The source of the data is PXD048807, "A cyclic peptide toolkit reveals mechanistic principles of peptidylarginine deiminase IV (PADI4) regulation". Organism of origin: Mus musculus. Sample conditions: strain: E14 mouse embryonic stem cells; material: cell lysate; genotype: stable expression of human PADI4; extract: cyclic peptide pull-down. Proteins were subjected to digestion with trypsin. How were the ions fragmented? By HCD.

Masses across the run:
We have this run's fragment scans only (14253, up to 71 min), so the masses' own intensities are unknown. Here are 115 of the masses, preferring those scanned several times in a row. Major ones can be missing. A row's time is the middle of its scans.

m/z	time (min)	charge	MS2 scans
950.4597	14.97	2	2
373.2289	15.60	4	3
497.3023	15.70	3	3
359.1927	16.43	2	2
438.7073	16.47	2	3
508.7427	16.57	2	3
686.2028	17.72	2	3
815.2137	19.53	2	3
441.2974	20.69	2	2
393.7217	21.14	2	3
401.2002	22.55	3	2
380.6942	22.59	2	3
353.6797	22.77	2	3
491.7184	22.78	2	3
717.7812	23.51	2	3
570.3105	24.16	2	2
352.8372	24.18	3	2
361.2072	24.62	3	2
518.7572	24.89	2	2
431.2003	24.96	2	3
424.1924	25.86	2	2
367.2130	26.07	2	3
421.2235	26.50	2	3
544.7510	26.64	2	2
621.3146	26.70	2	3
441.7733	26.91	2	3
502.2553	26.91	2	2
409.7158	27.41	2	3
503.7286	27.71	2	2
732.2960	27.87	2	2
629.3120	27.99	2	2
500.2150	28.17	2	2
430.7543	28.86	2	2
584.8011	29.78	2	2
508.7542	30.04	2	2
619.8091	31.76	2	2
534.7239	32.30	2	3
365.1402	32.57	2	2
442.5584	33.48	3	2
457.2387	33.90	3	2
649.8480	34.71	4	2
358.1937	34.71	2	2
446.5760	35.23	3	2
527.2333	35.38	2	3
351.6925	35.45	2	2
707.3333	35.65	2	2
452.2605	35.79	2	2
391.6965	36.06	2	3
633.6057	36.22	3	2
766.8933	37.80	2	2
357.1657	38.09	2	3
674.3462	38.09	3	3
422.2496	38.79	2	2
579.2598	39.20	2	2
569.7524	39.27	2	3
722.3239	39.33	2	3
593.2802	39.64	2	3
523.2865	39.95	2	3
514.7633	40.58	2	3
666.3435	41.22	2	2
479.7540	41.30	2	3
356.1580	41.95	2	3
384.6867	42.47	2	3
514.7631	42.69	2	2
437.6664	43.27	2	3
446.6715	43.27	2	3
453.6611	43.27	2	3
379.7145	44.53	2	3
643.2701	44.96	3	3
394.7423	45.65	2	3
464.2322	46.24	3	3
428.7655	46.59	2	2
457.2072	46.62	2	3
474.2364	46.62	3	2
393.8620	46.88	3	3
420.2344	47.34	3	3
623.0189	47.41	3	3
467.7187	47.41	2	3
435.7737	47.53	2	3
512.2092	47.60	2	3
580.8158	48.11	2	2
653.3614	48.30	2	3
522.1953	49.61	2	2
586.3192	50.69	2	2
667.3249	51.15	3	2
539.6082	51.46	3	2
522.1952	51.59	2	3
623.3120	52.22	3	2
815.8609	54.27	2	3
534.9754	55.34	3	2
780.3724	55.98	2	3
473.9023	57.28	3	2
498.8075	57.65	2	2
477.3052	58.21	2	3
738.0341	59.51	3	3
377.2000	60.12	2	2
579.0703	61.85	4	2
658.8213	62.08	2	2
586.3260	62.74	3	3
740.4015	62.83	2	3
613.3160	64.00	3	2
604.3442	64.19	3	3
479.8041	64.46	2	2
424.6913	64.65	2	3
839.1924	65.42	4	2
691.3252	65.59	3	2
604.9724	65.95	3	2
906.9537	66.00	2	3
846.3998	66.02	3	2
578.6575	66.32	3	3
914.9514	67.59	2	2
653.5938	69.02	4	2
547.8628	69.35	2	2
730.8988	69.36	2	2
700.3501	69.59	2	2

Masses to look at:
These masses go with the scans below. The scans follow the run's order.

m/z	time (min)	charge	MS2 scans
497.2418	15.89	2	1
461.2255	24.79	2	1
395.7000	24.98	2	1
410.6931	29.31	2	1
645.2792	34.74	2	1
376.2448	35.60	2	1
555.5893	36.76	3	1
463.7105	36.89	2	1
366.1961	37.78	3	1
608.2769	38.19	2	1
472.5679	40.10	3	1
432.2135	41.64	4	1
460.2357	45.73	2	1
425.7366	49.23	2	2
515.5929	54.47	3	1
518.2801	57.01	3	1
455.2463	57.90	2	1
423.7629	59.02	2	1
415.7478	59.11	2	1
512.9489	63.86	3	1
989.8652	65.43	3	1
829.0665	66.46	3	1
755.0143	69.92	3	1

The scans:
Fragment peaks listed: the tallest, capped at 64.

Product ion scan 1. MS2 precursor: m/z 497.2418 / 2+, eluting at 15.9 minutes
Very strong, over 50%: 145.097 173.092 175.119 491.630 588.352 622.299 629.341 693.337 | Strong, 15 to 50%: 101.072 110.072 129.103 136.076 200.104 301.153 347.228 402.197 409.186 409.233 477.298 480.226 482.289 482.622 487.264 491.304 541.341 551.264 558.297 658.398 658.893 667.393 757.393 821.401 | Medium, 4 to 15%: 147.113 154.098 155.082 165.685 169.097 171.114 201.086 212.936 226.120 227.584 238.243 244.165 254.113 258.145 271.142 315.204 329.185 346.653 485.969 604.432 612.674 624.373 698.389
Possible peptides:
1. TAQAAAAM(ox)SR	99%
Labelled peaks: 101.072 (Q immonium), 145.097 (a2), 155.082 (b2-H2O), 173.092 (b2), 175.119 (y1), 271.142 (int. AQA), 301.153 (b3), 402.197 (y8-H2O++), 409.186 (y3), 480.226 (y4), 487.264 (y5-CH4SO), 551.264 (y5), 558.297 (y6-CH4SO), 622.299 (y6), 629.341 (y7-CH4SO), 693.337 (y7), 757.393 (y8-CH4SO), 821.401 (y8)

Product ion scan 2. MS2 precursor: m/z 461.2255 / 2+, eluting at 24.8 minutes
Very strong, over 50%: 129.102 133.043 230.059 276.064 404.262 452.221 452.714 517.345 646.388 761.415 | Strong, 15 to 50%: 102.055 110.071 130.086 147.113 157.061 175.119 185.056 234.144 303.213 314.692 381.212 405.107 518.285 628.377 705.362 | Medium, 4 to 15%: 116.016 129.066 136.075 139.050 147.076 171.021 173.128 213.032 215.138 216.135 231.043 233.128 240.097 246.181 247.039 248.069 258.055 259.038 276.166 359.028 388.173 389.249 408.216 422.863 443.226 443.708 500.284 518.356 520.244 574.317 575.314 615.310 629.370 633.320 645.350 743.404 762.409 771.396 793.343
Possible peptides:
1. C(cam)DELTRK	99%
Labelled peaks: 102.055 (E immonium), 129.102 (y1-H2O), 130.086 (y1-NH3), 133.043 (a1), 147.113 (y1), 215.138 (int. LT), 248.069 (a2), 258.055 (b2-H2O), 276.064 (b2), 303.213 (y2), 314.692 (y5-H2O++), 381.212 (y6++), 388.173 (b6++), 404.262 (y3), 405.107 (b3), 452.221 (p-H2O++), 452.714 (p-NH3++), 500.284 (int. ELTR), 517.345 (y4), 628.377 (y5-H2O), 646.388 (y5), 743.404 (y6-H2O), 761.415 (y6)

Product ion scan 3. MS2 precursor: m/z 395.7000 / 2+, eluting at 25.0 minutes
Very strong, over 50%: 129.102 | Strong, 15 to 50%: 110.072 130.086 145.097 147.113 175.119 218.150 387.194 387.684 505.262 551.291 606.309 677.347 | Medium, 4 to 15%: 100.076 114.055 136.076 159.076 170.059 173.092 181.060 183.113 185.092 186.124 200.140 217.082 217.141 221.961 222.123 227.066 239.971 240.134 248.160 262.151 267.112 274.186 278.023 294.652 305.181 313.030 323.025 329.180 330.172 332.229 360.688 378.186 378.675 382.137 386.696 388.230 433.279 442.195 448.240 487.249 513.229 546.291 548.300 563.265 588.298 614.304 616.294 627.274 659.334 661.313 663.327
Possible peptides:
1. (ac)-AATGTEAK	99%
Labelled peaks: 114.055 (b1), 129.102 (y1-H2O), 130.086 (y1-NH3), 147.113 (y1), 185.092 (b2), 200.140 (y2-H2O), 218.150 (y2), 294.652 (y6-H2O++), 329.180 (y3-H2O), 386.696 (p-H2O++), 448.240 (y4), 487.249 (y5-H2O), 505.262 (y5), 588.298 (y6-H2O), 606.309 (y6), 659.334 (y7-H2O), 677.347 (y7)

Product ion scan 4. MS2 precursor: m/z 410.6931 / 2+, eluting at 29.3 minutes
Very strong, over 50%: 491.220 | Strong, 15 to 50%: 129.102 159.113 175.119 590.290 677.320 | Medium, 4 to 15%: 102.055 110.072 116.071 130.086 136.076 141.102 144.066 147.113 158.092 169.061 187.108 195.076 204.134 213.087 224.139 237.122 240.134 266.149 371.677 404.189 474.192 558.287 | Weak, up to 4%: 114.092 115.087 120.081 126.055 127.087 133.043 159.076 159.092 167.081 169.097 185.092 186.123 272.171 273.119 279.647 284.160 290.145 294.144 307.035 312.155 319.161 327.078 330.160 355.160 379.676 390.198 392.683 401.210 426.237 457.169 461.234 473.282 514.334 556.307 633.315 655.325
Possible peptides:
1. (ac)-TSVSNDR	99%
Labelled peaks: 116.071 (a1), 144.066 (b1), 158.092 (y1-NH3), 159.113 (int. SV-CO), 169.097 (int. SV-H2O), 175.119 (y1), 187.108 (int. SV), 213.087 (b2-H2O), 273.119 (y2-NH3), 290.145 (y2), 312.155 (b3-H2O), 404.189 (y3), 474.192 (y4-NH3), 491.220 (y4), 590.290 (y5), 677.320 (y6)

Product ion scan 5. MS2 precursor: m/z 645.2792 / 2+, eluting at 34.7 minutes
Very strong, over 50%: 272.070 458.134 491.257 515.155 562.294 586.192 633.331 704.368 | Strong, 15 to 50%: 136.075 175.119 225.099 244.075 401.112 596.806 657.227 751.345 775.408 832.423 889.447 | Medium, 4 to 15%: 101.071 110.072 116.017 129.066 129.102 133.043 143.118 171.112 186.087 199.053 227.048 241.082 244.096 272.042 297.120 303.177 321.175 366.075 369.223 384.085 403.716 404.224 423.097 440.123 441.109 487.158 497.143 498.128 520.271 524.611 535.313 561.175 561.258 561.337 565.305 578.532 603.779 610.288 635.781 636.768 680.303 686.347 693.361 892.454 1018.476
Possible peptides:
1. C(cam)Q(-nh3)EGGAAAASTQR	75%
2. something unlisted	25%
Labelled peaks: 101.071 (Q immonium), 129.066 (int. GA), 133.043 (a1), 175.119 (y1), 186.087 (int. GGA), 241.082 (int. Q(-nh3)E), 244.075 (a2), 272.070 (b2), 303.177 (y2), 384.085 (b3-NH3), 401.112 (b3), 404.224 (y3), 440.123 (b4-H2O), 441.109 (b4-NH3), 458.134 (b4), 487.158 (a5), 491.257 (y4), 497.143 (b5-H2O), 498.128 (b5-NH3), 515.155 (b5), 562.294 (y5), 586.192 (b6), 633.331 (y6), 636.768 (p-NH3++), 657.227 (b7), 704.368 (y7), 775.408 (y8), 832.423 (y9), 889.447 (y10)

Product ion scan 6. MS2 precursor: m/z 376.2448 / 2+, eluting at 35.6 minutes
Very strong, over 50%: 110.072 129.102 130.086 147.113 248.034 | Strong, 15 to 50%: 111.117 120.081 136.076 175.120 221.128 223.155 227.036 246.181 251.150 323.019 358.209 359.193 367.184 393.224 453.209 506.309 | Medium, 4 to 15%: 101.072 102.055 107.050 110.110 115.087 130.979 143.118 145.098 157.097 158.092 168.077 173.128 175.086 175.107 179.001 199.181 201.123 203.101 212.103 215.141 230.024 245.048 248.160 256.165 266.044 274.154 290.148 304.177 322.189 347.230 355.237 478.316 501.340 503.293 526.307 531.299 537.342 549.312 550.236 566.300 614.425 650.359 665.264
Possible peptides:
1. HLAAIVK	99%
Labelled peaks: 110.072 (H immonium), 129.102 (y1-H2O), 130.086 (y1-NH3), 147.113 (y1), 223.155 (a2), 246.181 (y2), 251.150 (b2), 256.165 (int. LAA), 304.177 (b3-H2O), 322.189 (b3), 355.237 (int. AAIV), 393.224 (b4), 478.316 (a5), 501.340 (y5), 506.309 (b5), 614.425 (y6)

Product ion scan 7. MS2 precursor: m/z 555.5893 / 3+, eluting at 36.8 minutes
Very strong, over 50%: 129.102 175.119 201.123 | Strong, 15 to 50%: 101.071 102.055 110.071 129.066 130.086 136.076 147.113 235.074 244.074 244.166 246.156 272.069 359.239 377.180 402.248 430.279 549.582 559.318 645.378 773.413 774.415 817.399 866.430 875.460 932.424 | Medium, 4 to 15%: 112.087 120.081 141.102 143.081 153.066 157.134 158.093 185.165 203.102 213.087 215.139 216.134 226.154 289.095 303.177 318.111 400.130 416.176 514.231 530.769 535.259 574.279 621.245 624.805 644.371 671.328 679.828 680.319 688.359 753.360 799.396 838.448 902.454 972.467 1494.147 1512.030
Possible peptides:
1. QC(cam)QTSKDEEEALAR	99%
Labelled peaks: 101.071 (a1), 102.055 (E immonium), 112.087 (R-NH3 immonium), 158.093 (y1-NH3), 175.119 (y1), 246.156 (y2), 272.069 (b2-NH3), 289.095 (b2), 359.239 (y3), 400.130 (b3-NH3), 430.279 (y4), 530.769 (y9++), 549.582 (p-H2O+++), 559.318 (y5), 574.279 (y10++), 624.805 (y11++), 671.328 (y6-NH3), 679.828 (y12-H2O++), 680.319 (y12-NH3++), 688.359 (y6), 799.396 (y7-H2O), 817.399 (y7), 932.424 (y8)

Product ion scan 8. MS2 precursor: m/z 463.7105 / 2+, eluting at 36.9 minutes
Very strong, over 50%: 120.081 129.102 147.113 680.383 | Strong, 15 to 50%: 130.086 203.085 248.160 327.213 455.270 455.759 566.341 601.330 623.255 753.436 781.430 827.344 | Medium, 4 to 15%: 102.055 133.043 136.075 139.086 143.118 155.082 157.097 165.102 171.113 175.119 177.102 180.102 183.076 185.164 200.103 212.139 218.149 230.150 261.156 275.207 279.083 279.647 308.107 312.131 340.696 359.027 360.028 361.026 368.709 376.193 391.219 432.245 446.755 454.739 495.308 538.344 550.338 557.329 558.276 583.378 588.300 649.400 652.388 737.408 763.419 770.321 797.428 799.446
Possible peptides:
1. VGFC(cam)SGSGR	99%
Labelled peaks: 120.081 (F immonium), 129.102 (a2), 133.043 (C(cam) immonium), 139.086 (b2-H2O), 157.097 (b2), 175.119 (y1), 312.131 (y6++), 376.193 (y4), 623.255 (y6), 770.321 (y7), 827.344 (y8)

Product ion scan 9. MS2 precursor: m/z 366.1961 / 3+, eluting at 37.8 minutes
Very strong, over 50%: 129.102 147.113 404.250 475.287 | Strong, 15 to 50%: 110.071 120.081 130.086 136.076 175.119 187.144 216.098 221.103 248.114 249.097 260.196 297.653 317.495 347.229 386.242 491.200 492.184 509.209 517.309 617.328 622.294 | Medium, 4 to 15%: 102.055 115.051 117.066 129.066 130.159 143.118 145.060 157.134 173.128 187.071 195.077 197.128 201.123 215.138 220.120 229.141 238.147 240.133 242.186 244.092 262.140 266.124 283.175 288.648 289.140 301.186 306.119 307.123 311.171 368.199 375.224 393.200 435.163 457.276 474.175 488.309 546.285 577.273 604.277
Possible peptides:
1. QHGEGLAGSLK	99%
Labelled peaks: 102.055 (E immonium), 110.071 (H immonium), 117.066 (int. GS-CO), 129.066 (int. AG), 129.102 (y1-H2O), 130.086 (y1-NH3), 145.060 (int. GS), 147.113 (y1), 173.128 (int. SL-CO), 187.071 (int. GE), 201.123 (int. SL), 216.098 (int. AGS), 229.141 (y5-H2O++), 238.147 (y5++), 242.186 (y2-H2O), 244.092 (int. GEG), 248.114 (b2-H2O), 249.097 (b2-NH3), 260.196 (y2), 266.124 (b2), 306.119 (b3-NH3), 347.229 (y3), 386.242 (y4-H2O), 404.250 (y4), 435.163 (b4-NH3), 457.276 (y5-H2O), 475.287 (y5), 491.200 (b5-H2O), 492.184 (b5-NH3), 509.209 (b5), 604.277 (b6-H2O), 622.294 (b6)

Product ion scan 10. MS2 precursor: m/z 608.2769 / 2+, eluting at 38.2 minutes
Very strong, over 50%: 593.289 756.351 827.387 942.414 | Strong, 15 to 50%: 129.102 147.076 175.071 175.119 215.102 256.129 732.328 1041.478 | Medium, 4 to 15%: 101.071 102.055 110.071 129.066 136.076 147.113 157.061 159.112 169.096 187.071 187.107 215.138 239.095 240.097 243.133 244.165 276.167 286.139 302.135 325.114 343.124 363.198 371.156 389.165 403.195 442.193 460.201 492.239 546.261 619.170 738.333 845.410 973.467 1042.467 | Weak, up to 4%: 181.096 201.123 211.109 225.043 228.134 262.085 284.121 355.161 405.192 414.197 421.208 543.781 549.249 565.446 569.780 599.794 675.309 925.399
Possible peptides:
1. SSVDAYTESTR	99%
Labelled peaks: 102.055 (E immonium), 136.076 (Y immonium), 147.076 (a2), 157.061 (b2-H2O), 159.112 (int. SV-CO), 169.096 (int. SV-H2O), 175.071 (b2), 175.119 (y1), 187.071 (int. DA), 187.107 (int. SV), 215.102 (int. VD), 256.129 (b3-H2O), 276.167 (y2), 284.121 (int. SVD-H2O), 286.139 (int. VDA), 302.135 (int. SVD), 363.198 (y3), 371.156 (b4-H2O), 389.165 (b4), 405.192 (y7-H2O++), 414.197 (y7++), 442.193 (b5-H2O), 460.201 (b5), 492.239 (y4), 593.289 (y5), 738.333 (y6-H2O), 756.351 (y6), 827.387 (y7), 942.414 (y8), 1041.478 (y9)

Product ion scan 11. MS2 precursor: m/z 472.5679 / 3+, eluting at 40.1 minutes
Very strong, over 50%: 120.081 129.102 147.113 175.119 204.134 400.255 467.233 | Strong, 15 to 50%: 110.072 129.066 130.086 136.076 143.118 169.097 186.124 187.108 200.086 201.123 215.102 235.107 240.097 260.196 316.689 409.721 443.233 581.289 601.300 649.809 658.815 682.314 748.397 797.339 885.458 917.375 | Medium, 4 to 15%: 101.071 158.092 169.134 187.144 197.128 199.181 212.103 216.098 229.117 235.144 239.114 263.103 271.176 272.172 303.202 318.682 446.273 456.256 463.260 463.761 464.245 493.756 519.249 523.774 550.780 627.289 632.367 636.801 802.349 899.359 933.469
Possible peptides:
1. VDTNTHGSGFPVGK	99%
Labelled peaks: 110.072 (H immonium), 120.081 (F immonium), 129.102 (y1-H2O), 130.086 (y1-NH3), 147.113 (y1), 169.134 (int. PV-CO), 186.124 (y2-H2O), 187.108 (a2), 197.128 (int. PV), 204.134 (y2), 215.102 (b2), 216.098 (int. TN), 239.114 (int. TH), 303.202 (y3), 400.255 (y4), 443.233 (y9++), 493.756 (y10++), 550.780 (y11++), 601.300 (y12++), 649.809 (y13-H2O++), 658.815 (y13++), 748.397 (y8), 885.458 (y9)

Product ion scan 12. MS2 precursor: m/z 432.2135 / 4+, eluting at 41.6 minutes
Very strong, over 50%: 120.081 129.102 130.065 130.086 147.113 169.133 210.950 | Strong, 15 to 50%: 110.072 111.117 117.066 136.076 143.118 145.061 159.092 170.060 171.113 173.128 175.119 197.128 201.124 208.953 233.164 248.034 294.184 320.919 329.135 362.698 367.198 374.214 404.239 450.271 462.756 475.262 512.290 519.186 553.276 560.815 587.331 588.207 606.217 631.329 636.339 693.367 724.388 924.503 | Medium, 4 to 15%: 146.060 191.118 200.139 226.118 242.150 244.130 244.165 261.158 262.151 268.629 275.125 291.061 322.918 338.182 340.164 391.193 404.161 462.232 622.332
Possible peptides:
1. KDC(cam)DSPVSLHHGVFK	99%
Labelled peaks: 110.072 (H immonium), 120.081 (F immonium), 129.102 (y1-H2O), 130.086 (y1-NH3), 147.113 (y1), 197.128 (y3++), 226.118 (b2-H2O), 244.130 (b2), 294.184 (y2), 338.182 (int. SLH), 362.698 (y6++), 374.214 (y10+++), 404.161 (b3), 450.271 (y4), 462.756 (y8++), 512.290 (y9++), 519.186 (b4), 560.815 (y10++), 587.331 (y5), 588.207 (b5-H2O), 606.217 (b5), 724.388 (y6), 924.503 (y8)

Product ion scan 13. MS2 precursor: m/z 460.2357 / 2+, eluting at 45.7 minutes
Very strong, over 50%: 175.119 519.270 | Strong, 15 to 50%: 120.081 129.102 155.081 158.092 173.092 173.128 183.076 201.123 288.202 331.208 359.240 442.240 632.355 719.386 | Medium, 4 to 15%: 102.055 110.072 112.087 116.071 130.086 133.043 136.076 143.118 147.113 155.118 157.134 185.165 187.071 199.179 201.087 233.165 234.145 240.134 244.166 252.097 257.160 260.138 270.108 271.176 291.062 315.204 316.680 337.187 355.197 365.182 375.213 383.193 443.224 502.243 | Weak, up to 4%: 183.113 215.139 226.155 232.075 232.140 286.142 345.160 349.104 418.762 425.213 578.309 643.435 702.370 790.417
Possible peptides:
1. EASLC(cam)ALR	99%
Labelled peaks: 102.055 (a1), 112.087 (R-NH3 immonium), 133.043 (C(cam) immonium), 158.092 (y1-NH3), 173.092 (a2), 173.128 (int. SL-CO), 175.119 (y1), 183.076 (b2-H2O), 183.113 (int. SL-H2O), 201.087 (b2), 201.123 (int. SL), 232.075 (int. C(cam)A), 260.138 (y4++), 270.108 (b3-H2O), 271.176 (y2-NH3), 288.202 (y2), 316.680 (y5++), 345.160 (int. LC(cam)A), 359.240 (y3), 383.193 (b4-H2O), 502.243 (y4-NH3), 519.270 (y4), 632.355 (y5), 719.386 (y6), 790.417 (y7)

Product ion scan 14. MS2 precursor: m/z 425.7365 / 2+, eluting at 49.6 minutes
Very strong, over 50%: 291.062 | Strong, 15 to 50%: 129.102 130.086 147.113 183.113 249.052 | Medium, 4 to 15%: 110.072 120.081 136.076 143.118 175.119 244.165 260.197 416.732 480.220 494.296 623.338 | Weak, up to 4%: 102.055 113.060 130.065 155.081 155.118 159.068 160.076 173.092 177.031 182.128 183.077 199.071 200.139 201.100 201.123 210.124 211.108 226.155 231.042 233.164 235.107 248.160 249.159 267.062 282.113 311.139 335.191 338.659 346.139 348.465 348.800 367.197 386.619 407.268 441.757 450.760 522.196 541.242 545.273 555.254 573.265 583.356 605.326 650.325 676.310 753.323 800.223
Possible peptides:
1. QVESFLK	99%
Labelled peaks: 102.055 (E immonium), 120.081 (F immonium), 129.102 (y1-H2O), 130.086 (y1-NH3), 147.113 (y1), 200.139 (a2), 210.124 (b2-H2O), 211.108 (b2-NH3), 260.197 (y2), 407.268 (y3), 416.732 (p-H2O++), 494.296 (y4), 573.265 (b5-H2O), 605.326 (y5-H2O), 623.338 (y5)

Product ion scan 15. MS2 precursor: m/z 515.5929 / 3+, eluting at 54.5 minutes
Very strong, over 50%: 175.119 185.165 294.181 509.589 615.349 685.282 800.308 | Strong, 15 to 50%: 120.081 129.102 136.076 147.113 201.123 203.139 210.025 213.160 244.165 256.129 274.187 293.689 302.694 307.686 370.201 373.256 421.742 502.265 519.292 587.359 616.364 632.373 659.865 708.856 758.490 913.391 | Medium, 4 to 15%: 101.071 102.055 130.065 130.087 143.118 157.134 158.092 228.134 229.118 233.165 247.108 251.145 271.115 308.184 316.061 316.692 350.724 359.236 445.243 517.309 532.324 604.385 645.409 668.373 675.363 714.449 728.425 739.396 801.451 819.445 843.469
Possible peptides:
1. GAVVEKYLLEKSR with an iron(III) ion in place of three protons (+52.911 Da) (unlocalised)	90%
Labelled peaks: 101.071 (a2), 102.055 (E immonium), 136.076 (Y immonium), 158.092 (y1-NH3), 175.119 (y1), 228.134 (b3), 251.145 (y4-H2O++), 307.686 (y5-H2O++), 316.692 (y5++), 502.265 (y4-NH3), 509.589 (p-H2O+++), 519.292 (y4), 615.349 (y5-NH3), 632.373 (y5), 708.856 (y11++), 728.425 (y6-NH3), 800.308 (b7), 913.391 (b8)

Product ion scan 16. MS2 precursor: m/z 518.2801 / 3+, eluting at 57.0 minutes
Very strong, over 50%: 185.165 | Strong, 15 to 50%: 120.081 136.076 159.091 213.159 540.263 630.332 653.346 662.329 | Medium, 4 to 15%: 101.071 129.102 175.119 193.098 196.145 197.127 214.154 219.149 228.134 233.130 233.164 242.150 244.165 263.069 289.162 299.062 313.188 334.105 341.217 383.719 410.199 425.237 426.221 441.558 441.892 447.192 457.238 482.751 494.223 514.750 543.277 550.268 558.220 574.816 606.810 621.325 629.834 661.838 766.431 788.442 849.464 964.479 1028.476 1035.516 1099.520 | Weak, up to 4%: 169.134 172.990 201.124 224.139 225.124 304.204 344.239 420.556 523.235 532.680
Possible peptides:
1. LVQLADM(ox)LLNHNR	99%
Labelled peaks: 101.071 (Q immonium), 175.119 (y1), 185.165 (a2), 213.159 (b2), 214.154 (int. QL-CO), 228.134 (int. VQ), 242.150 (int. QL), 263.069 (int. DM(ox)), 289.162 (y2), 313.188 (int. QLA), 334.105 (int. ADM(ox)), 341.217 (b3), 383.719 (y6++), 425.237 (y7-CH4SO++), 426.221 (y3), 447.192 (int. LADM(ox)), 457.238 (y7++), 482.751 (y8-CH4SO++), 514.750 (y8++), 523.235 (y4-NH3), 540.263 (y4), 550.268 (y9++), 606.810 (y10++), 653.346 (y5), 661.838 (y11-H2O++), 662.329 (y11-NH3++), 766.431 (y6), 849.464 (y7-CH4SO), 1099.520 (y9)

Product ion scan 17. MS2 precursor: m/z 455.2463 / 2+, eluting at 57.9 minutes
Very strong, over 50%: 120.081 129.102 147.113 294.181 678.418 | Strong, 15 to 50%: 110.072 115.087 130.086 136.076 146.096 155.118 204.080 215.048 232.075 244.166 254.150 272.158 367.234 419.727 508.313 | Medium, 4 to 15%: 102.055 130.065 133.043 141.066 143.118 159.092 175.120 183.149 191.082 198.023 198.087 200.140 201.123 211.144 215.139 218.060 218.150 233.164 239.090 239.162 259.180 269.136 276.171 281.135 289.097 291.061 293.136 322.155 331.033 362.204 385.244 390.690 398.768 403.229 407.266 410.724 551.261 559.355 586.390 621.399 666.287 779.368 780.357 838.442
Possible peptides:
1. AC(cam)GLTLFK	99%
Labelled peaks: 120.081 (F immonium), 129.102 (y1-H2O), 130.086 (y1-NH3), 133.043 (C(cam) immonium), 147.113 (y1), 204.080 (a2), 215.139 (int. LT), 218.060 (int. C(cam)G), 232.075 (b2), 254.150 (int. GLT-H2O), 272.158 (int. GLT), 276.171 (y2-H2O), 289.097 (b3), 294.181 (y2), 362.204 (int. TLF), 385.244 (int. GLTL), 407.266 (y3), 410.724 (y7-H2O++), 419.727 (y7++), 508.313 (y4), 621.399 (y5), 678.418 (y6), 838.442 (y7)

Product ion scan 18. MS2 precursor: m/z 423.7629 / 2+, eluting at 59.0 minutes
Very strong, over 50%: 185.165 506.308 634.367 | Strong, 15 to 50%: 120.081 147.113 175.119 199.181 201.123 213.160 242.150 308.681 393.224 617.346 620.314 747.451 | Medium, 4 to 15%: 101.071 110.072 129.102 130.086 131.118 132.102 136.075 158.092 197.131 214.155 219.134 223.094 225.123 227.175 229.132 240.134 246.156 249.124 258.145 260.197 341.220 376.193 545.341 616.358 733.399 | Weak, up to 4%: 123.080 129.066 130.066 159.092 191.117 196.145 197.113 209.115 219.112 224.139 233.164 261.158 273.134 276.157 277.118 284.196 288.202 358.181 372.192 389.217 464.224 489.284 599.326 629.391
Possible peptides:
1. VLQLFAR	99%
Labelled peaks: 101.071 (Q immonium), 120.081 (F immonium), 158.092 (y1-NH3), 175.119 (y1), 185.165 (a2), 191.117 (int. FA-CO), 213.160 (b2), 214.155 (int. LQ-CO), 219.112 (int. FA), 229.132 (y2-NH3), 233.164 (int. LF-CO), 242.150 (int. LQ), 246.156 (y2), 261.158 (int. LF), 341.220 (b3), 389.217 (int. QLF), 393.224 (y3), 489.284 (y4-NH3), 506.308 (y4), 617.346 (y5-NH3), 634.367 (y5), 747.451 (y6)

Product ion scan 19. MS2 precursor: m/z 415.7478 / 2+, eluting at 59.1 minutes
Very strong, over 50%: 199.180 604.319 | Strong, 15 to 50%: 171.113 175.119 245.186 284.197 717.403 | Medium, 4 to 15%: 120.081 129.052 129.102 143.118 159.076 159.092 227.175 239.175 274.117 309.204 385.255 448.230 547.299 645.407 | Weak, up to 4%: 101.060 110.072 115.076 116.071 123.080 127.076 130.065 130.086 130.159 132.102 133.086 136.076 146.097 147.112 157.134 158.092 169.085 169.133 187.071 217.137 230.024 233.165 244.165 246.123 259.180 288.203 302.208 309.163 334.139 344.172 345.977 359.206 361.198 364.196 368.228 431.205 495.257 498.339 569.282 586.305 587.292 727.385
Possible peptides:
1. LLGVSWR	99%
Labelled peaks: 143.118 (int. LG-CO), 158.092 (y1-NH3), 159.092 (W immonium), 171.113 (int. LG), 175.119 (y1), 199.180 (a2), 227.175 (b2), 246.123 (int. SW-CO), 274.117 (int. SW), 284.197 (b3), 344.172 (y2-NH3), 359.206 (y6++), 361.198 (y2), 431.205 (y3-NH3), 448.230 (y3), 547.299 (y4), 586.305 (y5-H2O), 587.292 (y5-NH3), 604.319 (y5), 717.403 (y6)

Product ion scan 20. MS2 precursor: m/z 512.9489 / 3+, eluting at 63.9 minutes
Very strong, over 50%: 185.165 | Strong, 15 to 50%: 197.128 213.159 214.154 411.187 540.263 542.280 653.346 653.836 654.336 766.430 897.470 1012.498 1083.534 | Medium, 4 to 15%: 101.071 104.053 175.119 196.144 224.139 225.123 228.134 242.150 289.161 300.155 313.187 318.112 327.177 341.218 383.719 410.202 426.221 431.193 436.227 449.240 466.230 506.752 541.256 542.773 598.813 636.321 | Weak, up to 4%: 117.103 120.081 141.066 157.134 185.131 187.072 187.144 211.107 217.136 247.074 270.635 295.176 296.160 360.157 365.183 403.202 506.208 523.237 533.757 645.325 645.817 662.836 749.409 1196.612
Against scan 16, the neutral mass is about 15.99 Da lighter. Shared peaks include scan 16's b3, y1, y2, y3, y4, y5, y6 and y6++. Moved by the same mass, divided by the ion's charge: scan 16's y7++ to 449.240, y8++ to 506.752, y9 to 1083.534, y10++ to 598.813.
Possible peptides:
1. LVQLADMLLNHNR	99%
Labelled peaks: 101.071 (Q immonium), 104.053 (M immonium), 175.119 (y1), 185.165 (a2), 187.072 (int. AD), 213.159 (b2), 214.154 (int. QL-CO), 228.134 (int. VQ), 242.150 (int. QL), 247.074 (int. DM), 270.635 (y4++), 289.161 (y2), 300.155 (int. LAD), 313.187 (int. QLA), 318.112 (int. ADM), 327.177 (y5++), 341.218 (b3), 360.157 (int. DML), 383.719 (y6++), 426.221 (y3), 431.193 (int. LADM), 449.240 (y7++), 506.752 (y8++), 523.237 (y4-NH3), 533.757 (y9-NH3++), 540.263 (y4), 598.813 (y10++), 636.321 (y5-NH3), 653.346 (y5), 653.836 (y11-H2O++), 662.836 (y11++), 749.409 (y6-NH3), 766.430 (y6), 897.470 (y7), 1012.498 (y8), 1083.534 (y9), 1196.612 (y10)

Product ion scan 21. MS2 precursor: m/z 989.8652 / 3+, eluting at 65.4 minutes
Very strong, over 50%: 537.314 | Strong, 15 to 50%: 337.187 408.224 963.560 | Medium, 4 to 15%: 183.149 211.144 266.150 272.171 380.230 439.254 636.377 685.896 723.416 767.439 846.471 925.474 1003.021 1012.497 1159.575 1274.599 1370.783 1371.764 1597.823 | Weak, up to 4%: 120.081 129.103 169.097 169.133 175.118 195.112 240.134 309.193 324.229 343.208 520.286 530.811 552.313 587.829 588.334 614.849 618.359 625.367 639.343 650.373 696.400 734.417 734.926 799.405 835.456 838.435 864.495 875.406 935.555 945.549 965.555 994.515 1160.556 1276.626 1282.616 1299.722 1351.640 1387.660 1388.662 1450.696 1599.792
Possible peptides:
1. KPAAGLSAAPVPPAAAPLLDFSSDSVPPAPR	99%
Labelled peaks: 120.081 (F immonium), 169.097 (int. PA), 175.118 (y1), 183.149 (int. PL-CO), 195.112 (int. PP), 211.144 (int. PL), 240.134 (int. PAA), 266.150 (int. PPA), 272.171 (y2), 324.229 (int. PLL), 337.187 (int. PPAA), 343.208 (y3), 408.224 (b5-NH3), 439.254 (int. PLLD), 520.286 (y5-NH3), 530.811 (b12++), 537.314 (y5), 614.849 (b14++), 625.367 (b7), 636.377 (y6), 650.373 (b15++), 685.896 (b16++), 696.400 (b8), 723.416 (y7), 734.417 (b17++), 767.439 (b9), 799.405 (y15++), 838.435 (y8), 846.471 (b10-H2O), 864.495 (b10), 925.474 (y9), 945.549 (b11-H2O), 963.560 (b11), 1003.021 (y20++), 1012.497 (y10), 1159.575 (y11), 1274.599 (y12), 1299.722 (b15), 1370.783 (b16), 1387.660 (y13), 1388.662 (y13 M+1), 1597.823 (y15)

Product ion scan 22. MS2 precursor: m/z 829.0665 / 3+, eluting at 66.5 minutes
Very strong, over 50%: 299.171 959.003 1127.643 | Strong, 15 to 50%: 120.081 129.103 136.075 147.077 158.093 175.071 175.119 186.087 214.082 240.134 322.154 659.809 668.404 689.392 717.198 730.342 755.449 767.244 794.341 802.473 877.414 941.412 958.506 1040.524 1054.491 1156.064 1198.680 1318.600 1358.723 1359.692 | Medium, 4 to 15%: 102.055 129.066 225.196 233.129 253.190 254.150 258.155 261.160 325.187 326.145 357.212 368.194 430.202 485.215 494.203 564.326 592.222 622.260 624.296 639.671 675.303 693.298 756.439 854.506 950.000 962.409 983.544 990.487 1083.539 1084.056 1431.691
Possible peptides:
1. EKVPYTDDGLEAIIFTAQGDM(ox)R	99%
Labelled peaks: 102.055 (a1), 120.081 (F immonium), 136.075 (Y immonium), 158.093 (y1-NH3), 175.119 (y1), 240.134 (b2-H2O), 258.155 (y2-CH4SO), 322.154 (y2), 357.212 (b3), 430.202 (y4-CH4SO), 494.203 (y4), 592.222 (int. PYTDD), 622.260 (y5), 624.296 (b11++), 659.809 (b12++), 693.298 (y6), 730.342 (y7-CH4SO), 794.341 (y7), 877.414 (y8-CH4SO), 941.412 (y8), 1054.491 (y9), 1156.064 (b21++), 1318.600 (b12), 1431.691 (b13)

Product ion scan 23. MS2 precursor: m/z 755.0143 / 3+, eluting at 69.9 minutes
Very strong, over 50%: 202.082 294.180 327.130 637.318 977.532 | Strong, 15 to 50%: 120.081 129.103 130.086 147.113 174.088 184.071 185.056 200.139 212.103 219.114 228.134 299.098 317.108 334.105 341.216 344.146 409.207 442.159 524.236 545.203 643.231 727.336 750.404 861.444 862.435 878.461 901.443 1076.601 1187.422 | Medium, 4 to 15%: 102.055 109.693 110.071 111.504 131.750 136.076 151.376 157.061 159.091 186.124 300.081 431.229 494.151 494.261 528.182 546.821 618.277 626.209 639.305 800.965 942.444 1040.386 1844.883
Possible peptides:
1. NSDPNDPNGEM(ox)VVQLLDDFK	90%
Labelled peaks: 102.055 (E immonium), 120.081 (F immonium), 129.103 (y1-H2O), 130.086 (y1-NH3), 147.113 (y1), 174.088 (a2), 184.071 (b2-H2O), 185.056 (b2-NH3), 200.139 (int. VQ-CO), 202.082 (b2), 212.103 (int. PN), 228.134 (int. VQ), 294.180 (y2), 299.098 (b3-H2O), 300.081 (b3-NH3), 317.108 (b3), 327.130 (int. DPN), 334.105 (int. GEM(ox)), 341.216 (int. VQL), 344.146 (int. LDD), 409.207 (y3), 442.159 (int. DPND), 524.236 (y4), 545.203 (int. PNGEM(ox)), 626.209 (b6-NH3), 637.318 (y5), 643.231 (b6), 750.404 (y6), 878.461 (y7), 977.532 (y8), 1040.386 (b10), 1076.601 (y9), 1187.422 (b11)

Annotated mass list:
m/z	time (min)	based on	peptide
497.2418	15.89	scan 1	TAQAAAAM(ox)SR
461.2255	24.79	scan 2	C(cam)DELTRK
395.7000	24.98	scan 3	(ac)-AATGTEAK
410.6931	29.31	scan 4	(ac)-TSVSNDR
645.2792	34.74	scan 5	C(cam)Q(-nh3)EGGAAAASTQR (uncertain)
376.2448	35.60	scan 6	HLAAIVK
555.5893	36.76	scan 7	QC(cam)QTSKDEEEALAR
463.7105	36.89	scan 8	VGFC(cam)SGSGR
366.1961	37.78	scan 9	QHGEGLAGSLK
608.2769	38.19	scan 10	SSVDAYTESTR
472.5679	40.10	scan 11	VDTNTHGSGFPVGK
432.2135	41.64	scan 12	KDC(cam)DSPVSLHHGVFK
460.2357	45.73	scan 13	EASLC(cam)ALR
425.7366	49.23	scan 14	QVESFLK
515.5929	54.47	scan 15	GAVVEKYLLEKSR plus an iron(III) ion in place of three protons (+52.911 Da), site not determined
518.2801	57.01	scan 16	LVQLADM(ox)LLNHNR
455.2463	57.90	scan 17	AC(cam)GLTLFK
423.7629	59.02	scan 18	VLQLFAR
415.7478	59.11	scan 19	LLGVSWR
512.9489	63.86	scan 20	LVQLADMLLNHNR
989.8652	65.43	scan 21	KPAAGLSAAPVPPAAAPLLDFSSDSVPPAPR
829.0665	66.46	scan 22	EKVPYTDDGLEAIIFTAQGDM(ox)R
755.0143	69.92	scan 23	NSDPNDPNGEM(ox)VVQLLDDFK